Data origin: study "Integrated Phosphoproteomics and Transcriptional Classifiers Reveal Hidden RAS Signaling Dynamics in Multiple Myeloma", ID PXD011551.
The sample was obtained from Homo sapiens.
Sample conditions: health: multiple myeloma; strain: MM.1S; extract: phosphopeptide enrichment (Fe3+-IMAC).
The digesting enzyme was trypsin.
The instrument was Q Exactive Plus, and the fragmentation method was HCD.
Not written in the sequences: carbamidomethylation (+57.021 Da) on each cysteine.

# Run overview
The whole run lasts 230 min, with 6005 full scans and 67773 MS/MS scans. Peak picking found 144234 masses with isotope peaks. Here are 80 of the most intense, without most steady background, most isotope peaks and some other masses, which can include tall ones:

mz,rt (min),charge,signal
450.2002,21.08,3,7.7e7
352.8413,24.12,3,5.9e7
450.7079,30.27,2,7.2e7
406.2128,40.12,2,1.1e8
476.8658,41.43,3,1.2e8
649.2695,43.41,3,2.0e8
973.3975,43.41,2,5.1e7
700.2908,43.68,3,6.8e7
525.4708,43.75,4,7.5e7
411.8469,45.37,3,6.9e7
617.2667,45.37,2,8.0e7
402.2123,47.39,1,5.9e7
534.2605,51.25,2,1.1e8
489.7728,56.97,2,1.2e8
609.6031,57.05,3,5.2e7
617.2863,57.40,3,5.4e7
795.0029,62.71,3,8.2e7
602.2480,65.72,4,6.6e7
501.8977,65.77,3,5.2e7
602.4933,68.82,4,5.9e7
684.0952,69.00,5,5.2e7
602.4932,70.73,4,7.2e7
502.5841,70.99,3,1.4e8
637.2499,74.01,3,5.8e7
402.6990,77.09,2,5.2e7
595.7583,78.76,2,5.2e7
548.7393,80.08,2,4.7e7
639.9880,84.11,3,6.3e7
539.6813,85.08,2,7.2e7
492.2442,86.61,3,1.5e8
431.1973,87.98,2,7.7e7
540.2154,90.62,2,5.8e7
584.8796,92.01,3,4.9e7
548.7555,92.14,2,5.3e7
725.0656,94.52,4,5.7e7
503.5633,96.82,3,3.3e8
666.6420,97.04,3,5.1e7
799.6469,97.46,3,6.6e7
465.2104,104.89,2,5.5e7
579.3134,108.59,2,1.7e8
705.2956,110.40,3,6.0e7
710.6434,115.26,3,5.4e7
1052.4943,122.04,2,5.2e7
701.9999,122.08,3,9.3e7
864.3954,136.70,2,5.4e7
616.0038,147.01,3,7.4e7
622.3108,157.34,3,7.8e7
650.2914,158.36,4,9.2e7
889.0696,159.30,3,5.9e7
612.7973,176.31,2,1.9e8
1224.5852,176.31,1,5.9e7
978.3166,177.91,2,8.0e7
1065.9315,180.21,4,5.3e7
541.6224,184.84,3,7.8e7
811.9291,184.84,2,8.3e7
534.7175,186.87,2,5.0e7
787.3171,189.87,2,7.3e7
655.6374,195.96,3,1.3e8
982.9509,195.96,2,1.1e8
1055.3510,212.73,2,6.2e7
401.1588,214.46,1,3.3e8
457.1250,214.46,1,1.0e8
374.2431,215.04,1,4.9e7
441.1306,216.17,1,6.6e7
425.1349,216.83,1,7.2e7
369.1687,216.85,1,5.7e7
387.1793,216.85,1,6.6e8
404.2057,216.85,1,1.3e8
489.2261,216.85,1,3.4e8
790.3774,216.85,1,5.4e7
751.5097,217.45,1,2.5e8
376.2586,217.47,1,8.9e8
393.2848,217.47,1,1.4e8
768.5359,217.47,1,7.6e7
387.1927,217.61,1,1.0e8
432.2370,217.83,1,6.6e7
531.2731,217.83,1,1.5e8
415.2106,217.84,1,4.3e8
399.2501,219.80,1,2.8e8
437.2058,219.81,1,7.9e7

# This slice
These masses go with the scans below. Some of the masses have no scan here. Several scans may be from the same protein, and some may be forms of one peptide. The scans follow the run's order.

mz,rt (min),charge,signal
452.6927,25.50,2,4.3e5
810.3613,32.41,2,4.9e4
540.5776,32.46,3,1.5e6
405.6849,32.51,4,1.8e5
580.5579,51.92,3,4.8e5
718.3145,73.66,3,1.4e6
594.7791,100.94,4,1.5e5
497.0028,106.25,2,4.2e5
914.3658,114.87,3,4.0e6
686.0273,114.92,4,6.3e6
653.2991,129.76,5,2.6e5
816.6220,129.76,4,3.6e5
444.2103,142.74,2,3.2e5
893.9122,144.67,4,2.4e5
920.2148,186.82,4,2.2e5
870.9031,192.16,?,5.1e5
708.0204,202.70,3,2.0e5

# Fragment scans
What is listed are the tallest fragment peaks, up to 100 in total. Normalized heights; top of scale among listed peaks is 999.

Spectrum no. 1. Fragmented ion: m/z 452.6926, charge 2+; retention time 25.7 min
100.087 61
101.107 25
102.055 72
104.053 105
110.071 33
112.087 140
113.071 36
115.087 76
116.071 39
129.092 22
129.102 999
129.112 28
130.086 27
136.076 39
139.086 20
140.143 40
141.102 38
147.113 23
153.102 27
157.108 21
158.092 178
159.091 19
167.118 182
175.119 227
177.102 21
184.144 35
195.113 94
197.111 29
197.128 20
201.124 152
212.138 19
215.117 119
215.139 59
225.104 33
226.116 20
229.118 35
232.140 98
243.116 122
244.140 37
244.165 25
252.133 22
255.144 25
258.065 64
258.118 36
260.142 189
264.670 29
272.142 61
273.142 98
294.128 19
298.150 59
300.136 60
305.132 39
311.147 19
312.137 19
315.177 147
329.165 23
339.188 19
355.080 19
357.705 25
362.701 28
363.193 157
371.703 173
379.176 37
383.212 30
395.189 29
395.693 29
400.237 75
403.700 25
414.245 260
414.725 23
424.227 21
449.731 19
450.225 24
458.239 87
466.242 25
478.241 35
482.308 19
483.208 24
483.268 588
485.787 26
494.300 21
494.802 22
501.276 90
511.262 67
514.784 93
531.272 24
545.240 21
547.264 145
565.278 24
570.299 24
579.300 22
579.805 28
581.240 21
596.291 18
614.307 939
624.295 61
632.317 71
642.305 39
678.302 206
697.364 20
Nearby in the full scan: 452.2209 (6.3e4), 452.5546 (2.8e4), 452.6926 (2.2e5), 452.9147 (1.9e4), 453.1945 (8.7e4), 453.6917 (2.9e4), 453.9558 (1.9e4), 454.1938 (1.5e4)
Ions assigned: 101.107 a1, 104.053 imm M, 112.087 imm R-NH3, 129.112 imm R, 157.108 y1-H2O, 158.092 y1-NH3, 175.119 y1, 215.117 y2-NH3, 232.140 y2, 243.116 b2-NH3, 260.142 b2, 315.177 y3-CH4SO, 329.165 b3-H3PO4, 379.176 y3, 403.700 parent-H3PO4++, 414.245 y4-CH4SO, 478.241 y4, 547.264 y5-H3PO4, 581.240 y5-CH4SO, 678.302 y6-H3PO4
Proposed peptides:
- KMS(ph)VM(ox)GR [secure]
Protein: Pogo transposable element with ZNF domain (POGZ, Q7Z3K3)

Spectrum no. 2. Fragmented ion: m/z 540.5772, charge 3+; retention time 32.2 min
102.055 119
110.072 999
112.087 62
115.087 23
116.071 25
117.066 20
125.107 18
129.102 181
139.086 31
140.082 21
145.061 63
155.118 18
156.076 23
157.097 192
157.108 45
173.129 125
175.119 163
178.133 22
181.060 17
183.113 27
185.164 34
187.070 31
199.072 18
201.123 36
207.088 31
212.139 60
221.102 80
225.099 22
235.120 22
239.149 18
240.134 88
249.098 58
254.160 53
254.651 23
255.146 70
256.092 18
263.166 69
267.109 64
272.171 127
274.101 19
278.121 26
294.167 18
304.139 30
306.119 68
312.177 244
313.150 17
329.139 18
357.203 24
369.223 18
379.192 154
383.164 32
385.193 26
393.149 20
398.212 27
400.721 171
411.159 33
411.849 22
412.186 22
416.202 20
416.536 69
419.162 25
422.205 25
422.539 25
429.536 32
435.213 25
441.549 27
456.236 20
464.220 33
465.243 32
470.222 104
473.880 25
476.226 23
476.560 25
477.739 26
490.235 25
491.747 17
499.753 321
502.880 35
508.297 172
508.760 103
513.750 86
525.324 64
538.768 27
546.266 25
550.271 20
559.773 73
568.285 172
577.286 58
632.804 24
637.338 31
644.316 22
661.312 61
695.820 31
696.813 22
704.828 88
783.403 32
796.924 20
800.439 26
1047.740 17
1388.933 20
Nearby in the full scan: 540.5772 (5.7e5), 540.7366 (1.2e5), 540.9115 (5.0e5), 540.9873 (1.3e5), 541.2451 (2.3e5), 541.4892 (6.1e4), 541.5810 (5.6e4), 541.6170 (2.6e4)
Ions assigned: 102.055 imm E, 110.072 imm H, 112.087 imm R-NH3, 117.066 SG-CO internal, 145.061 SG internal, 157.108 y1-H2O, 173.129 a2, 175.119 y1, 183.113 b2-H2O, 187.070 GE internal, 201.123 b2, 240.134 b3-H2O, 249.098 EH-H2O internal, 254.160 y2-H2O, 254.651 y4-NH3++, 255.146 y2-NH3, 256.092 SGE-H2O internal, 263.166 y4++, 267.109 EH internal, 272.171 y2, 274.101 SGE internal, 357.203 y6++, 400.721 y7++, 411.159 SGEH internal, 456.236 y8-H2O++, 465.243 y8++, 499.753 y9-H3PO4++, 502.880 y13+++, 508.297 y4-NH3, 525.324 y4, 568.285 y10-H3PO4++, 632.804 y11-H3PO4++, 661.312 y12-H3PO4++, 704.828 y13-H3PO4++, 783.403 y7-NH3, 800.439 y7
Proposed peptides:
- LSGEHS(ph)ESSTPRPR [secure]
Protein: Pogo transposable element with ZNF domain (POGZ, Q7Z3K3)

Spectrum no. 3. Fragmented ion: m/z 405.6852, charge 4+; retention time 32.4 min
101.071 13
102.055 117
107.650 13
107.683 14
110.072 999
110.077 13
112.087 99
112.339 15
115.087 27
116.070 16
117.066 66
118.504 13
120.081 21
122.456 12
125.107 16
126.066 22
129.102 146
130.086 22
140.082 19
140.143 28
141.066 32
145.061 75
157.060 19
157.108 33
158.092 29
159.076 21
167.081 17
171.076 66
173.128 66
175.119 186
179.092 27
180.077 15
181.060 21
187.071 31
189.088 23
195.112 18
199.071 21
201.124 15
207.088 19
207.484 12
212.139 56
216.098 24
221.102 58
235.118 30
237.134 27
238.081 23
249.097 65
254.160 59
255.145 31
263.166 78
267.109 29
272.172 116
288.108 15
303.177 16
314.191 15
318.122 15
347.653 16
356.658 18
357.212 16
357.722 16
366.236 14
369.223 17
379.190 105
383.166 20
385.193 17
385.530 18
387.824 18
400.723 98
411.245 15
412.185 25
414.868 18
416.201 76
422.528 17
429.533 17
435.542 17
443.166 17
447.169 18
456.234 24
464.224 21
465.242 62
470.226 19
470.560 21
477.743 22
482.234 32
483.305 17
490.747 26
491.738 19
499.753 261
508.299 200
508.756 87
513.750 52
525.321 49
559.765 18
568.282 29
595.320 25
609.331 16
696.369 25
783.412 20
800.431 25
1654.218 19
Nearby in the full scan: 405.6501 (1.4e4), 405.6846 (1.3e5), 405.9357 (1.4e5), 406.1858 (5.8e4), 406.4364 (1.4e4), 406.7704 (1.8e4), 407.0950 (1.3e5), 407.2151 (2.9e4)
Same neutral mass as scan 2, at another charge and at about the same time. Recurring here: scan 2's y1, y2, y4, y4++, y6++, y7, y7++ and y8++.
Ions assigned: 102.055 imm E, 110.072 imm H, 112.087 imm R-NH3, 117.066 SG-CO internal, 145.061 SG internal, 157.108 y1-H2O, 158.092 y1-NH3, 159.076 GE-CO internal, 171.076 ST-H2O internal, 173.128 a2, 175.119 y1, 187.071 GE internal, 189.088 ST internal, 201.124 b2, 249.097 EH-H2O internal, 254.160 y2-H2O, 255.145 y2-NH3, 263.166 y4++, 267.109 EH internal, 272.172 y2, 357.212 y6++, 400.723 y7++, 411.245 y3-NH3, 456.234 y8-H2O++, 465.242 y8++, 499.753 y9-H3PO4++, 508.299 y4-NH3, 525.321 y4, 568.282 y10-H3PO4++, 696.369 y6-NH3, 783.412 y7-NH3, 800.431 y7
Proposed peptides:
- LSGEHS(ph)ESSTPRPR [probable]
Protein: Pogo transposable element with ZNF domain (POGZ, Q7Z3K3)

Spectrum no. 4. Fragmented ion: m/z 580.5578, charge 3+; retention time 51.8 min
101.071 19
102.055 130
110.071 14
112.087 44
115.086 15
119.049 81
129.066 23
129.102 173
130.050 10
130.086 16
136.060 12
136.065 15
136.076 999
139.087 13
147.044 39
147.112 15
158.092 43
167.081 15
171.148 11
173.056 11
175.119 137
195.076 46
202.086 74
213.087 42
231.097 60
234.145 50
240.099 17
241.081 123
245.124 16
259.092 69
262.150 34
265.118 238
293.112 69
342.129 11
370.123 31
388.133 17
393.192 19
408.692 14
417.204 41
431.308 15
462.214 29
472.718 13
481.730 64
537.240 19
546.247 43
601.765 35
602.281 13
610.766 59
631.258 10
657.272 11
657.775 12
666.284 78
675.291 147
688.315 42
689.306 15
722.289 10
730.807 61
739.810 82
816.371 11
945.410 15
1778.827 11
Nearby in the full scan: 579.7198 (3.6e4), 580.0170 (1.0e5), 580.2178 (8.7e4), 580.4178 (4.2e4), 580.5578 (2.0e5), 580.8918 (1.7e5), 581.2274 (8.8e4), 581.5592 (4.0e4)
Ions assigned: 102.055 a1, 112.087 imm R-NH3, 158.092 y1-NH3, 175.119 y1, 231.097 a2, 241.081 b2-H2O, 245.124 y2-NH3, 259.092 b2, 262.150 y2, 393.192 y3, 546.247 b5, 657.272 b6-H2O, 675.291 b6
Proposed peptides:
- EEVTSEPGGT(ph)S(ph)IMSR [uncertain]
- EEVTS(ph)EPGGTS(ph)IMSR [outside chance]
- EEVTS(ph)EPGGT(ph)SIMSR [outside chance]
These differ only in where the modification sits.
Protein: Isoform 2 of ATP-dependent 6-phosphofructokinase, liver type (PFKL, P17858-2)

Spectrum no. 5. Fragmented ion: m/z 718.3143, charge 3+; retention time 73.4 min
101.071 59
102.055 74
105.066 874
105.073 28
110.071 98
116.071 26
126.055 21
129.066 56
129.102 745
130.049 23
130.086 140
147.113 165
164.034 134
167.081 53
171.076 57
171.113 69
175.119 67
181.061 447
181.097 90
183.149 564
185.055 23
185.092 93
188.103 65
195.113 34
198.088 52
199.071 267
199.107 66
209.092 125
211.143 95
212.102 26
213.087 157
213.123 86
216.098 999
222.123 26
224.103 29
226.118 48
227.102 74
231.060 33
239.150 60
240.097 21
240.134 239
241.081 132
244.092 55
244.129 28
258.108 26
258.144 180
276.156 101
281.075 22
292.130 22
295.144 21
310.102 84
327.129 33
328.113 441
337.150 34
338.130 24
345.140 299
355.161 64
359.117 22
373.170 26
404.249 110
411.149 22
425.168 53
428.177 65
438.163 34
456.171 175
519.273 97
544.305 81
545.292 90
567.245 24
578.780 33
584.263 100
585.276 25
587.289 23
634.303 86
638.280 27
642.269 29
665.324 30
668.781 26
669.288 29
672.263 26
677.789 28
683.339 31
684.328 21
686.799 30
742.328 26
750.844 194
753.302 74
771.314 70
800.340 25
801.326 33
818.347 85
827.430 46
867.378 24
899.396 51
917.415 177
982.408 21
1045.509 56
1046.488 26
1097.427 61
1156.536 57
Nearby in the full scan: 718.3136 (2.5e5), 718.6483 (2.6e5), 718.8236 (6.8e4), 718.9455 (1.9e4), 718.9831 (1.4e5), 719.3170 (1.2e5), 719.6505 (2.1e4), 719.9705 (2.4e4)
Ions assigned: none
Proposed peptides: unknown

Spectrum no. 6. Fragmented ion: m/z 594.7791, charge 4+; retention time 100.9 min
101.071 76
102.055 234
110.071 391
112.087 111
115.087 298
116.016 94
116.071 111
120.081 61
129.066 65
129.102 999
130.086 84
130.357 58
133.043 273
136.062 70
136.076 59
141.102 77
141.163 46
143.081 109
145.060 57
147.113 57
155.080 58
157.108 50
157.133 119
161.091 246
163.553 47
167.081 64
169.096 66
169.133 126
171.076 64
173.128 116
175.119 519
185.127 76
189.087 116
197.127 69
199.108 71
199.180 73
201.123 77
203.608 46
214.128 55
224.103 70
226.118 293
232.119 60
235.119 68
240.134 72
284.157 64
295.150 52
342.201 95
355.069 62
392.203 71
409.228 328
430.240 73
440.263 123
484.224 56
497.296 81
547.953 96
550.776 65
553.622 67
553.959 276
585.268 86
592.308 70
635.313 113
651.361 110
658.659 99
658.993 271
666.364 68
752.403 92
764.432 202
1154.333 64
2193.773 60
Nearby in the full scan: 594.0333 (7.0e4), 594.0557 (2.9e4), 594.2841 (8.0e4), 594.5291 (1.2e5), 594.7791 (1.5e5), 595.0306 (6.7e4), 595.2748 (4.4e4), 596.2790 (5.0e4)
Ions assigned: none
Proposed peptides: unidentified

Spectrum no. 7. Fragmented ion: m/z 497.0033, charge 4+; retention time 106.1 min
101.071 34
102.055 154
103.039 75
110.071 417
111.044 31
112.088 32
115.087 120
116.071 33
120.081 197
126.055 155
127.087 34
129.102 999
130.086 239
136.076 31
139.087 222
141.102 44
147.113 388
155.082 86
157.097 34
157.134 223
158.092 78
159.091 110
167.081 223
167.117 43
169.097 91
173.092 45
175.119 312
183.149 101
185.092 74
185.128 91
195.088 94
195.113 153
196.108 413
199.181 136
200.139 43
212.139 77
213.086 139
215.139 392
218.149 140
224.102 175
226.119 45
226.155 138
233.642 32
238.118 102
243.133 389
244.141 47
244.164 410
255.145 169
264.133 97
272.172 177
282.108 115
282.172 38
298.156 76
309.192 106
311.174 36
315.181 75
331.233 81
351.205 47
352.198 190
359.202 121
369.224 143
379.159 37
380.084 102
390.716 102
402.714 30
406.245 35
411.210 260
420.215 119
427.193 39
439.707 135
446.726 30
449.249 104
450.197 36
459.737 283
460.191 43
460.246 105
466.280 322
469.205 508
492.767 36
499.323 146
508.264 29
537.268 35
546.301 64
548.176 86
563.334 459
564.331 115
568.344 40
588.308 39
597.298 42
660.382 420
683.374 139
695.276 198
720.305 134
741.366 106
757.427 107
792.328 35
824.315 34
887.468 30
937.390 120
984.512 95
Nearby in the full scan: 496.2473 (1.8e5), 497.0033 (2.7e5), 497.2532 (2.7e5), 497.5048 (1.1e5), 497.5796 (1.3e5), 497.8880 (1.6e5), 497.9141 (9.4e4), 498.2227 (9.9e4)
Ions assigned: 102.055 imm E, 112.088 imm R-NH3, 158.092 y1-NH3, 175.119 y1, 215.139 a2, 233.642 y4++, 243.133 b2, 255.145 y2-NH3, 272.172 y2, 282.172 y5++, 352.198 y3-NH3, 369.224 y3, 420.215 b9-H3PO4++, 449.249 y4-NH3, 466.280 y4, 469.205 b9++, 546.301 y5-NH3, 563.334 y5, 660.382 y6, 757.427 y7, 887.468 y18-H3PO4++, 937.390 b9
Proposed peptides:
- LESTS(ph)PKGGPPPPPPPPPR [favoured]
- LEST(ph)SPKGGPPPPPPPPPR [outside chance]
- LES(ph)TSPKGGPPPPPPPPPR [outside chance]
These differ only in where the modification sits.
Protein: Protein ENL (MLLT1, Q03111)

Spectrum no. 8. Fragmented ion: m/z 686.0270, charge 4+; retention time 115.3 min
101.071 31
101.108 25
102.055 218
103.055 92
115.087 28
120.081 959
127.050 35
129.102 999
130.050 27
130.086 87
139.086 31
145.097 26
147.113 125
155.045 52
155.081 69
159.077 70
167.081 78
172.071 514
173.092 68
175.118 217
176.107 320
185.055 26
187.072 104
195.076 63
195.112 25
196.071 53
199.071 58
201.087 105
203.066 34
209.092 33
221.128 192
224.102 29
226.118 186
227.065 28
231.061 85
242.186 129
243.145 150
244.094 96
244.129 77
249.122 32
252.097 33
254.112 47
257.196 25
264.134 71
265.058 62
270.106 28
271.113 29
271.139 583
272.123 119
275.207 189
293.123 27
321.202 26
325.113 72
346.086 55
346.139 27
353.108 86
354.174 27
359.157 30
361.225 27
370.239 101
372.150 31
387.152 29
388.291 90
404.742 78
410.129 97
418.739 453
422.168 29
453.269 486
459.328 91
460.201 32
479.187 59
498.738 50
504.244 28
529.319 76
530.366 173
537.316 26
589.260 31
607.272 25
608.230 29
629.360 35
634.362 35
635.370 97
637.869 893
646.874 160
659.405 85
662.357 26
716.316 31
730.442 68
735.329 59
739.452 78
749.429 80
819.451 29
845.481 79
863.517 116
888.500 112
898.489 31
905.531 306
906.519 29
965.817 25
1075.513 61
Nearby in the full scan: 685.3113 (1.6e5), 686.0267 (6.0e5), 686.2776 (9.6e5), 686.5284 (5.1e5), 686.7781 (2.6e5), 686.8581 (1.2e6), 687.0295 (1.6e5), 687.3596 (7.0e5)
Ions assigned: 101.071 imm Q, 101.108 imm K, 102.055 imm E, 120.081 imm F, 129.102 y1-H2O, 130.086 y1-NH3, 147.113 y1, 221.128 a2, 249.122 b2, 254.112 AEA-H2O internal, 257.196 y2-H2O, 272.123 AEA internal, 275.207 y2, 321.202 y6-H2O++, 346.086 DDD internal, 346.139 b3-H2O, 354.174 QQP internal, 359.157 DKD internal, 372.150 DQQ internal, 387.152 DAEA internal, 388.291 y3, 459.328 y4, 460.201 TDKD internal, 530.366 y5, 589.260 b5-H2O, 607.272 b5, 659.405 y6, 730.442 y7, 735.329 b6, 845.481 y8, 1075.513 y10
Proposed peptides:
- FTDKDQQPS(ph)GS(ph)EGEDDDAEAALKK [secure]
Protein: THUMP domain-containing protein 1 (THUMPD1, Q9NXG2)

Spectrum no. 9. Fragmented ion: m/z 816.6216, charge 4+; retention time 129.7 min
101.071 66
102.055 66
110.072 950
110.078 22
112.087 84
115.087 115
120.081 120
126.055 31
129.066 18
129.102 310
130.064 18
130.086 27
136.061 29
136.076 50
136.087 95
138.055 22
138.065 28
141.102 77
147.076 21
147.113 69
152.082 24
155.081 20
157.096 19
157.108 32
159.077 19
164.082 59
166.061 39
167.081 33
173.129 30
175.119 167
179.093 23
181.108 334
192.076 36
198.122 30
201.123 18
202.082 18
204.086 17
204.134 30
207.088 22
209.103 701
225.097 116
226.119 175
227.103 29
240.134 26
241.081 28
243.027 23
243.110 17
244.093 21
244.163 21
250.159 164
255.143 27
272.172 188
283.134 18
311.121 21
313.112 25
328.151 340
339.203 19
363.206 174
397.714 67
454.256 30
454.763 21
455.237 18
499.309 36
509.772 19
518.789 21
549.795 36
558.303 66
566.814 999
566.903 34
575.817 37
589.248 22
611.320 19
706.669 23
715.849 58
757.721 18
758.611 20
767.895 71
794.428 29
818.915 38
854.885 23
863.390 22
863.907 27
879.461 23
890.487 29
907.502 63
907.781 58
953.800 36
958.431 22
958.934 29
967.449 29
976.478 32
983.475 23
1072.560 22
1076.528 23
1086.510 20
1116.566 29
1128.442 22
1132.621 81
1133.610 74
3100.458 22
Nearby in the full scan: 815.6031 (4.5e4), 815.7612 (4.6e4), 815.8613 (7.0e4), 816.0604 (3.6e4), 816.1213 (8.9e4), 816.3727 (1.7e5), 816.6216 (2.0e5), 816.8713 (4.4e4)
Ions assigned: 101.071 imm Q, 102.055 imm E, 110.072 imm H, 112.087 imm R-NH3, 120.081 imm F, 157.108 y1-H2O, 159.077 AS internal, 173.129 SL-CO internal, 175.119 y1, 181.108 a2, 198.122 PQ-CO internal, 201.123 SL internal, 209.103 b2, 226.119 PQ internal, 227.103 PE internal, 250.159 y4++, 255.143 y2-NH3, 272.172 y2, 328.151 b3-H2O, 339.203 PQL internal, 363.206 y6++, 397.714 y7-H3PO4++, 454.256 y8-H3PO4++, 499.309 y4, 566.814 y10-H3PO4++, 589.248 b6-H3PO4, 611.320 y5-NH3, 715.849 b14-H3PO4++, 794.428 y7-H3PO4, 907.502 y8-H3PO4, 967.449 b19-H3PO4++, 1132.621 y10-H3PO4
Proposed peptides:
- HAHS(ph)SSLQQAASRSPSFGDPQLS(ph)PEARPR as its M+2 isotope [outside chance]
- HAHSSS(ph)LQQAASRSPSFGDPQLS(ph)PEARPR as its M+2 isotope [outside chance]
- HAHSSSLQQAASRS(ph)PSFGDPQLS(ph)PEARPR as its M+2 isotope [outside chance]
- HAHSS(ph)SLQQAASRSPSFGDPQLS(ph)PEARPR as its M+2 isotope [outside chance]
These differ only in where the modification sits.
Protein: Isoform 2 of Supervillin (SVIL, O95425-2)

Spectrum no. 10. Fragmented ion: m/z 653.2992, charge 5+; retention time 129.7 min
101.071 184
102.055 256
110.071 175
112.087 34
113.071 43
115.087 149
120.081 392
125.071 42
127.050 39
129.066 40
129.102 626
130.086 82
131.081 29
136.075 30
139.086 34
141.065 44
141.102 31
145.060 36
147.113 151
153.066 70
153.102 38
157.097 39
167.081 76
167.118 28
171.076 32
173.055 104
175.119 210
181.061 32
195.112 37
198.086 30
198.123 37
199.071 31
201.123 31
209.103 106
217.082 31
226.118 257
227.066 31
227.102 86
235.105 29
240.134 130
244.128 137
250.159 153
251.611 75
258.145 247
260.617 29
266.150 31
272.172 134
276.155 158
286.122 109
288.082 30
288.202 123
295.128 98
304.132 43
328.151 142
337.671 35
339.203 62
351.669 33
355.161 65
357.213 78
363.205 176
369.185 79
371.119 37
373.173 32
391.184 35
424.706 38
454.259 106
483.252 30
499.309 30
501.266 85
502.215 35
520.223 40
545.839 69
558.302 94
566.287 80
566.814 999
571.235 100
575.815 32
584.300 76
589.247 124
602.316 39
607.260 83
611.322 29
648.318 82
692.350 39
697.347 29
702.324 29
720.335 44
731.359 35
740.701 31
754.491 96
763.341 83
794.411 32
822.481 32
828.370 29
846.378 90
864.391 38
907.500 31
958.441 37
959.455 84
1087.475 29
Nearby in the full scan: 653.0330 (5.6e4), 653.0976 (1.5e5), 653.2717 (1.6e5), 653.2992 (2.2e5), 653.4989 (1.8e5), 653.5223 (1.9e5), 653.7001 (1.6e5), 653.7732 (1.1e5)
Ions assigned: 101.071 imm Q, 102.055 imm E, 110.071 imm H, 112.087 imm R-NH3, 120.081 imm F, 175.119 y1, 209.103 b2, 250.159 y4++, 251.611 b5-H2O++, 260.617 b5++, 272.172 y2, 295.128 b6-H2O++, 304.132 b6++, 328.151 b3-H2O, 339.203 PQL internal, 351.669 b7-H2O++, 363.205 y6++, 424.706 b8++, 454.259 y8-H3PO4++, 499.309 y4, 502.215 b5-H2O, 520.223 b5, 566.814 y10-H3PO4++, 589.247 b6-H2O, 607.260 b6, 611.322 y5-NH3, 692.350 a7, 702.324 b7-H2O, 720.335 b7, 907.500 y8-H3PO4, 958.441 b9-H2O
Proposed peptides:
- HAHSSSLQQAASRS(ph)PSFGDPQLS(ph)PEARPR as its M+1 isotope [uncertain]
- HAHSSSLQQAAS(ph)RSPSFGDPQLS(ph)PEARPR as its M+1 isotope [outside chance]
- HAHSSSLQQAASRSPS(ph)FGDPQLS(ph)PEARPR as its M+1 isotope [outside chance]
These differ only in where the modification sits.
Protein: Isoform 2 of Supervillin (SVIL, O95425-2)

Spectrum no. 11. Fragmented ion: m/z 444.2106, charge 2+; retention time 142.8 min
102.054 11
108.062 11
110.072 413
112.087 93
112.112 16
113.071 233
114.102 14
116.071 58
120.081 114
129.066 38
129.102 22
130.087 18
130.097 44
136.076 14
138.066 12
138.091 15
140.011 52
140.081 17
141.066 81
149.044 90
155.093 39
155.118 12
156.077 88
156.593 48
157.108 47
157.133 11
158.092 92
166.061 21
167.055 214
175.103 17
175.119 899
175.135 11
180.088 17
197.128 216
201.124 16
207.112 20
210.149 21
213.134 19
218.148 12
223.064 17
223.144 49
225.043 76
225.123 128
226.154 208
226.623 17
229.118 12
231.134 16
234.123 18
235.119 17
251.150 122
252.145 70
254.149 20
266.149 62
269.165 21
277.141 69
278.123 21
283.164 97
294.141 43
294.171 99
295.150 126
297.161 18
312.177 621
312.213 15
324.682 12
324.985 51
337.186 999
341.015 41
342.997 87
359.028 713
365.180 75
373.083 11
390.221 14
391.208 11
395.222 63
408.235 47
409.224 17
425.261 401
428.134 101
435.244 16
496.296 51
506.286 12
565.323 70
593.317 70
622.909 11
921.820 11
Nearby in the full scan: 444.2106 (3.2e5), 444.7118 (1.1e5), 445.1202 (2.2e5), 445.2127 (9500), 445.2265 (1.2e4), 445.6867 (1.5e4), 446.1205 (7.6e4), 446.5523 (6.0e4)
Ions assigned: 110.072 imm H, 112.087 imm R-NH3, 157.108 y1-H2O, 158.092 y1-NH3, 175.119 y1, 197.128 a2, 207.112 b2-H2O, 225.123 b2, 251.150 LH internal, 283.164 y5-H3PO4++, 294.141 b3-H3PO4, 295.150 y2-NH3, 312.177 y2, 365.180 b4-H3PO4, 395.222 parent-H3PO4++, 408.235 y3-NH3, 425.261 y3, 496.296 y4, 565.323 y5-H3PO4
Proposed peptides:
- (pyro)-QLS(ph)ALHR [secure]
Protein: Large ribosomal subunit protein eL15 (RPL15, P61313)

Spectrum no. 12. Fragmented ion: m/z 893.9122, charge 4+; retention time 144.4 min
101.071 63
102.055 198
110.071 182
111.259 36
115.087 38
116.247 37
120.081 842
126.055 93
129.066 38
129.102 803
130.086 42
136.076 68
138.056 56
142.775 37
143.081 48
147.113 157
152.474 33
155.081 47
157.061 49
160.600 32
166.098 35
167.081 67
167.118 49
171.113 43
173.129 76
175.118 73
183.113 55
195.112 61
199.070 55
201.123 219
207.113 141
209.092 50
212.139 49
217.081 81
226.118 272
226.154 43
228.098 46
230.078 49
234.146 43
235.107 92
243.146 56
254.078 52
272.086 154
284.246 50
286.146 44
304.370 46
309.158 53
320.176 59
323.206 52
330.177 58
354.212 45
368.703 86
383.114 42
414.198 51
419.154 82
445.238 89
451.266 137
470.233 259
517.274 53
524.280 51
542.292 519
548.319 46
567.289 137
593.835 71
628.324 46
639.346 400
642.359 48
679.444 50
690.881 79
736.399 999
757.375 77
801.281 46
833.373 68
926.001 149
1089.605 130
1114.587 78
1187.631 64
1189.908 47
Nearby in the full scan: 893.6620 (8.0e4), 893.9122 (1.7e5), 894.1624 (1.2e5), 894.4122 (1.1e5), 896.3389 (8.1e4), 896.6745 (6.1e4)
Ions assigned: 101.071 imm Q, 102.055 imm E, 120.081 imm F, 129.102 y1-H2O, 130.086 y1-NH3, 147.113 y1, 167.118 PP-CO internal, 173.129 a2, 183.113 b2-H2O, 195.112 PP internal, 199.070 SE-H2O internal, 201.123 b2, 207.113 SF-CO internal, 217.081 SE internal, 226.118 PQ internal, 226.154 KP internal, 230.078 DN internal, 234.146 y2, 235.107 SF internal, 309.158 PPN internal, 320.176 y6++, 323.206 KPP internal, 330.177 b3-H2O, 354.212 PQK internal, 368.703 y7++, 445.238 y4, 451.266 PPQK internal, 470.233 PSRE internal, 517.274 PPPPQ internal, 524.280 y5-H2O, 542.292 y5, 548.319 PPPQK internal, 567.289 PSREP internal, 593.835 y11++, 639.346 y6, 642.359 y12++, 690.881 y13++, 736.399 y7, 1089.605 y10
Proposed peptides:
- LSFSDSESDNSADSS(ph)LPSREPPPPQKPPPPNSK as its M+1 isotope [outside chance]
- LSFSDS(ph)ESDNSADSSLPSREPPPPQKPPPPNSK as its M+1 isotope [outside chance]
- LSFS(ph)DSESDNSADSSLPSREPPPPQKPPPPNSK as its M+1 isotope [outside chance]
- LSFSDSESDNS(ph)ADSSLPSREPPPPQKPPPPNSK as its M+1 isotope [outside chance]
These differ only in where the modification sits.
Protein: Protein ENL (MLLT1, Q03111), if the peptide is right

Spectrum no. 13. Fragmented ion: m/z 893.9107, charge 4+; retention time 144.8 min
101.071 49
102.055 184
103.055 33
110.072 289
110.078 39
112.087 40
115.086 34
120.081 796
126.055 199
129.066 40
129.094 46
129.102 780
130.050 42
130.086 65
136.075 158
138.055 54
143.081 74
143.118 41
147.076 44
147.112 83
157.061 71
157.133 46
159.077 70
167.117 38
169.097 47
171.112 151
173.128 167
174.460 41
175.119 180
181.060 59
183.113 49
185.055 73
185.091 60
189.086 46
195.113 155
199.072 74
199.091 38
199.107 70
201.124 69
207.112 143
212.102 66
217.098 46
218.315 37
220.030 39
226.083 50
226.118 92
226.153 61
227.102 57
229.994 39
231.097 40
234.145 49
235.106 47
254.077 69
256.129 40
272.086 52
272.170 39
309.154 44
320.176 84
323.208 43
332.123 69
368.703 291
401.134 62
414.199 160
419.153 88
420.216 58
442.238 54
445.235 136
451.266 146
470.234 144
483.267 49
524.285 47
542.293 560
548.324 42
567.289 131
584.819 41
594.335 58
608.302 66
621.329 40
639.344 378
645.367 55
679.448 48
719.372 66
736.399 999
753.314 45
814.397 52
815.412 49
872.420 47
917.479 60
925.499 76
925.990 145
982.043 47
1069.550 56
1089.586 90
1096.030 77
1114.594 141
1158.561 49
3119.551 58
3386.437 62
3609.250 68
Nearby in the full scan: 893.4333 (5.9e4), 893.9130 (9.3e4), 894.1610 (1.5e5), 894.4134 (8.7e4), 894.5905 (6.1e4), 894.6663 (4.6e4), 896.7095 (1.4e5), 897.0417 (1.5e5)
Ions assigned: 101.071 imm Q, 102.055 imm E, 112.087 imm R-NH3, 120.081 imm F, 129.102 y1-H2O, 130.086 y1-NH3, 147.112 y1, 173.128 a2, 183.113 b2-H2O, 201.124 b2, 234.145 y2, 309.154 PPN internal, 320.176 y6++, 323.208 KPP internal, 368.703 y7++, 445.235 y4, 451.266 PPQK internal, 470.234 PSRE internal, 524.285 y5-H2O, 542.293 y5, 567.289 PSREP internal, 584.819 y11-H2O++, 621.329 y6-H2O, 639.344 y6, 719.372 y7-NH3, 736.399 y7, 925.499 y17++, 982.043 y18++
Proposed peptides:
- LSFS(ph)DSESDNSADSSLPSREPPPPQKPPPPNSK as its M+1 isotope [outside chance]
- LSFSDS(ph)ESDNSADSSLPSREPPPPQKPPPPNSK as its M+1 isotope [outside chance]
- LSFSDSES(ph)DNSADSSLPSREPPPPQKPPPPNSK as its M+1 isotope [outside chance]
- LSFSDSESDNSADSS(ph)LPSREPPPPQKPPPPNSK as its M+1 isotope [outside chance]
These differ only in where the modification sits.
Protein: Protein ENL (MLLT1, Q03111), if the peptide is right

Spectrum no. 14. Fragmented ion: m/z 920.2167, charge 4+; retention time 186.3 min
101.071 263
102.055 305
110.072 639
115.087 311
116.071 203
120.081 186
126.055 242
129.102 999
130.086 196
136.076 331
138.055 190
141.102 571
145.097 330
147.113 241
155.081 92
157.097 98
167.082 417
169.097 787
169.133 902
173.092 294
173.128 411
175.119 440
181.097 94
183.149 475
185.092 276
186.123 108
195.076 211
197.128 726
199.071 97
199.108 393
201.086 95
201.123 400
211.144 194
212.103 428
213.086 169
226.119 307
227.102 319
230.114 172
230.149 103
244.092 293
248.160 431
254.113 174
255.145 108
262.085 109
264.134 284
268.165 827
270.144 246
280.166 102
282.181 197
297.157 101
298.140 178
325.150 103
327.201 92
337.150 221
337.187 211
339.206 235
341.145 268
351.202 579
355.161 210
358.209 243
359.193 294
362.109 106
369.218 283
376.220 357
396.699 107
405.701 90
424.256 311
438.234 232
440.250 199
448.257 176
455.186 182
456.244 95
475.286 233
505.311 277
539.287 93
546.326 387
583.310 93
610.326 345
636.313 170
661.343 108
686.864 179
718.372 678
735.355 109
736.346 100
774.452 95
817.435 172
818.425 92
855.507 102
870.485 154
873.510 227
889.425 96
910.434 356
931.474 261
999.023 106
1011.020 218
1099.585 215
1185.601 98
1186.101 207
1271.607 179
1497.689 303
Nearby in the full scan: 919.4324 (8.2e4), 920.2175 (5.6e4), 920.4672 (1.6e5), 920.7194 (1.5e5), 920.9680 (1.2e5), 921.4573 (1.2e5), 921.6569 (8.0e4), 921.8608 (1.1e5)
Ions assigned: 101.071 imm Q, 102.055 imm E, 116.071 y2-NH3++, 129.102 y1-H2O, 130.086 y1-NH3, 145.097 a2, 147.113 y1, 155.081 b2-H2O, 173.092 b2, 230.149 y2-H2O, 244.092 GDA internal, 248.160 y2, 268.165 APV internal, 270.144 b3, 282.181 IPA internal, 327.201 PTK internal, 341.145 EPN internal, 351.202 b4-H2O, 358.209 y3-H2O, 359.193 y3-NH3, 362.109 S(ph)PP internal, 369.218 b4, 376.220 y3, 424.256 PPTK internal, 440.250 b5, 455.186 PNEN internal, 456.244 PVAST internal, 475.286 y4, 546.326 y5, 583.310 PSSTPI internal, 610.326 b7-H2O, 636.313 y12++, 661.343 y6, 718.372 y7, 817.435 y8, 931.474 y9, 1185.601 y23-H3PO4++, 1186.101 y22++, 1271.607 y12, 1497.689 y14
Proposed peptides:
- TAPVASTPSSTPIPALS(ph)PPTKVPEPNENVGDAVQTK [outside chance]
- TAPVAST(ph)PSSTPIPALSPPTKVPEPNENVGDAVQTK [outside chance]
- TAPVASTPSST(ph)PIPALSPPTKVPEPNENVGDAVQTK [outside chance]
- TAPVASTPSS(ph)TPIPALSPPTKVPEPNENVGDAVQTK [outside chance]
These differ only in where the modification sits.
Protein: Pogo transposable element with ZNF domain (POGZ, Q7Z3K3), if the peptide is right

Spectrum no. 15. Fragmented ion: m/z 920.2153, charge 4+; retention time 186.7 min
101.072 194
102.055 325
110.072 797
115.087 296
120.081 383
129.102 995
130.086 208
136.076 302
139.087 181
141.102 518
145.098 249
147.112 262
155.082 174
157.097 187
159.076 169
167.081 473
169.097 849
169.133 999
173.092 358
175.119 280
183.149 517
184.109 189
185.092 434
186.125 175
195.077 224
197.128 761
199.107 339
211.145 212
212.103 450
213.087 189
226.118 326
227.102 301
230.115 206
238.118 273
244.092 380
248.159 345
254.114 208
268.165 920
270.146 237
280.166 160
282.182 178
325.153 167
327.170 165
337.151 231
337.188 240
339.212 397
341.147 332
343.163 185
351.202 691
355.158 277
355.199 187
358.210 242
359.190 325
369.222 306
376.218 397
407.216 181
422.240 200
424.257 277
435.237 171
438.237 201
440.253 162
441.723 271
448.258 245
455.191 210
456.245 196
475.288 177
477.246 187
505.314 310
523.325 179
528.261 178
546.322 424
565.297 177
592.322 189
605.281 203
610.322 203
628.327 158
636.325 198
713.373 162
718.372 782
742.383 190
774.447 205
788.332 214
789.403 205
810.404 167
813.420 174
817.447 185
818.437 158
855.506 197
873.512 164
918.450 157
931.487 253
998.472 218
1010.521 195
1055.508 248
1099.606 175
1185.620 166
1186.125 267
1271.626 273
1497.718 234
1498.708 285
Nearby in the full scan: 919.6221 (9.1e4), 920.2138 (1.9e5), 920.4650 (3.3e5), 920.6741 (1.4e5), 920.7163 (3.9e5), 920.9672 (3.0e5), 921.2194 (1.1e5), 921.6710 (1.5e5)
Ions assigned: 101.072 imm Q, 102.055 imm E, 129.102 y1-H2O, 130.086 y1-NH3, 145.098 a2, 147.112 y1, 155.082 b2-H2O, 173.092 b2, 244.092 GDA internal, 248.159 y2, 268.165 APV internal, 270.146 b3, 282.182 IPA internal, 325.153 ENV-H2O internal, 341.147 EPN internal, 343.163 ENV internal, 351.202 b4-H2O, 355.199 PVAS internal, 358.210 y3-H2O, 359.190 y3-NH3, 376.218 y3, 422.240 b5-H2O, 424.257 PPTK internal, 440.253 b5, 455.191 PNEN internal, 456.245 PVAST internal, 475.288 y4, 523.325 PPTKV internal, 546.322 y5, 610.322 b7-H2O, 628.327 b7, 636.325 y12++, 718.372 y7, 817.447 y8, 931.487 y9, 1010.521 y19++, 1185.620 y23-H3PO4++, 1186.125 y23-H3PO4++ 13C, 1271.626 y12, 1497.718 y14
Proposed peptides:
- TAPVASTPSSTPIPALS(ph)PPTKVPEPNENVGDAVQTK [favoured]
- TAPVASTPSST(ph)PIPALSPPTKVPEPNENVGDAVQTK [outside chance]
These differ only in where the modification sits.
Protein: Pogo transposable element with ZNF domain (POGZ, Q7Z3K3), if the peptide is right

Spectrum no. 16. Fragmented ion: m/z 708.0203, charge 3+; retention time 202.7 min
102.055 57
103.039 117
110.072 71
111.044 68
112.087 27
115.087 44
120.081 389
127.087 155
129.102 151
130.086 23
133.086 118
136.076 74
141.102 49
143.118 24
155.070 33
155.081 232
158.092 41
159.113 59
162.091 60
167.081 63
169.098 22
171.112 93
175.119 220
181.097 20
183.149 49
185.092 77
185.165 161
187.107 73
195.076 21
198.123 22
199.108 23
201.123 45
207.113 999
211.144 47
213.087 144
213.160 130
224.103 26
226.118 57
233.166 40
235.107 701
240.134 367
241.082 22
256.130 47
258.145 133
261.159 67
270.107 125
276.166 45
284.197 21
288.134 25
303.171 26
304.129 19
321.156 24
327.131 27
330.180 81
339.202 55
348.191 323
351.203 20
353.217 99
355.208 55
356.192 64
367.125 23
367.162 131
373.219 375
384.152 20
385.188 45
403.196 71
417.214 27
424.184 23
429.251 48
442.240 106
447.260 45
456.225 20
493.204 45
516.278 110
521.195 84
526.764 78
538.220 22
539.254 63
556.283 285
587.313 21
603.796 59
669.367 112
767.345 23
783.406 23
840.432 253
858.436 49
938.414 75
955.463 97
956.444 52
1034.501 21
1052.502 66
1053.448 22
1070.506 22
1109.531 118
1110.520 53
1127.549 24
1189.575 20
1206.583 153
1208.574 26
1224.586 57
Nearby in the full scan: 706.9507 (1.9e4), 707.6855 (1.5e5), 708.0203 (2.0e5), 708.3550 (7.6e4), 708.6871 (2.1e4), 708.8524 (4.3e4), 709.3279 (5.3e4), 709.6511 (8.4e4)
Ions assigned: 112.087 imm R-NH3, 120.081 imm F, 127.087 PG-CO internal, 143.118 VA-CO internal, 155.081 PG internal, 158.092 y1-NH3, 159.113 SV-CO internal, 169.098 SV-H2O internal, 171.112 VA internal, 175.119 y1, 181.097 PT-H2O internal, 183.149 LP-CO internal, 185.092 PD-CO internal, 185.165 LV-CO internal, 187.107 SV internal, 199.108 PT internal, 207.113 a2, 211.144 LP internal, 213.087 PD internal, 213.160 LV internal, 233.166 FL-CO internal, 235.107 b2, 240.134 VAS-H2O internal, 258.145 VAS internal, 261.159 FL internal, 270.107 GPD internal, 276.166 y2, 284.197 LVA internal, 327.131 GPDG internal, 330.180 b3-H2O, 348.191 b3, 355.208 y3-H2O, 356.192 y3-NH3, 367.162 PGPD internal, 373.219 y3, 384.152 PDGN internal, 424.184 PGPDG internal, 429.251 b4-H2O, 442.240 y4-H3PO4, 447.260 b4, 526.764 y10-H3PO4++, 556.283 y5-H3PO4, 587.313 b6-H2O, 603.796 y12-H3PO4++, 669.367 y6-H3PO4, 767.345 y6, 783.406 y7-H3PO4, 840.432 y8-H3PO4, 938.414 y8, 955.463 y9-H3PO4, 1052.502 y10-H3PO4, 1109.531 y11-H3PO4, 1206.583 y12-H3PO4
Proposed peptides:
- SFLVASVLPGPDGNINS(ph)PTR as its M+1 isotope [secure]
Protein: Pogo transposable element with ZNF domain (POGZ, Q7Z3K3)

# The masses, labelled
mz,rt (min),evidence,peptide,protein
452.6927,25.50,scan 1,KMS(ph)VM(ox)GR,POGZ
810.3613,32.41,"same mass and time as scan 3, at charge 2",LSGEHS(ph)ESSTPRPR,POGZ
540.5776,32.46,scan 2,LSGEHS(ph)ESSTPRPR,POGZ
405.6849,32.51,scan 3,LSGEHS(ph)ESSTPRPR,POGZ
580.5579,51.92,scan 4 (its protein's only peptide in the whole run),EEVTSEPGGT(ph)S(ph)IMSR (site uncertain),PFKL (rests on one peptide)
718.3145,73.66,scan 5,not assigned,-
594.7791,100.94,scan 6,not assigned,-
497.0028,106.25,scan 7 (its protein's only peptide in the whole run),LESTS(ph)PKGGPPPPPPPPPR (site uncertain),MLLT1 (rests on one peptide)
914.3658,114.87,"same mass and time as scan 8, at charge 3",FTDKDQQPS(ph)GS(ph)EGEDDDAEAALKK,THUMPD1
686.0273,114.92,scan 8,FTDKDQQPS(ph)GS(ph)EGEDDDAEAALKK,THUMPD1
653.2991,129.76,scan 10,HAHSSSLQQAASRS(ph)PSFGDPQLS(ph)PEARPR as its M+1 isotope (site uncertain),SVIL
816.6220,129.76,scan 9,HAHS(ph)SSLQQAASRSPSFGDPQLS(ph)PEARPR as its M+2 isotope (site uncertain),SVIL
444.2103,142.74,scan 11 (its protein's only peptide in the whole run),(pyro)-QLS(ph)ALHR,RPL15 (rests on one peptide)
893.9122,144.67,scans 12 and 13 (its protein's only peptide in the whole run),LSFS(ph)DSESDNSADSSLPSREPPPPQKPPPPNSK as its M+1 isotope (only a guess),"MLLT1, if the peptide is right (rests on one peptide)"
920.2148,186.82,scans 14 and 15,TAPVASTPSSTPIPALS(ph)PPTKVPEPNENVGDAVQTK (uncertain),"POGZ, if the peptide is right"
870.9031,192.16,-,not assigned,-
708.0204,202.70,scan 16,SFLVASVLPGPDGNINS(ph)PTR as its M+1 isotope,POGZ

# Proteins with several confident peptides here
- Scans 1, 2, 3 and 16: 3 peptides of Pogo transposable element with ZNF domain (POGZ, Q7Z3K3). These scans cover residues 744-750, 1322-1341 and 1359-1372 of its 1410 residues. Scans 14 and 15 may belong here too.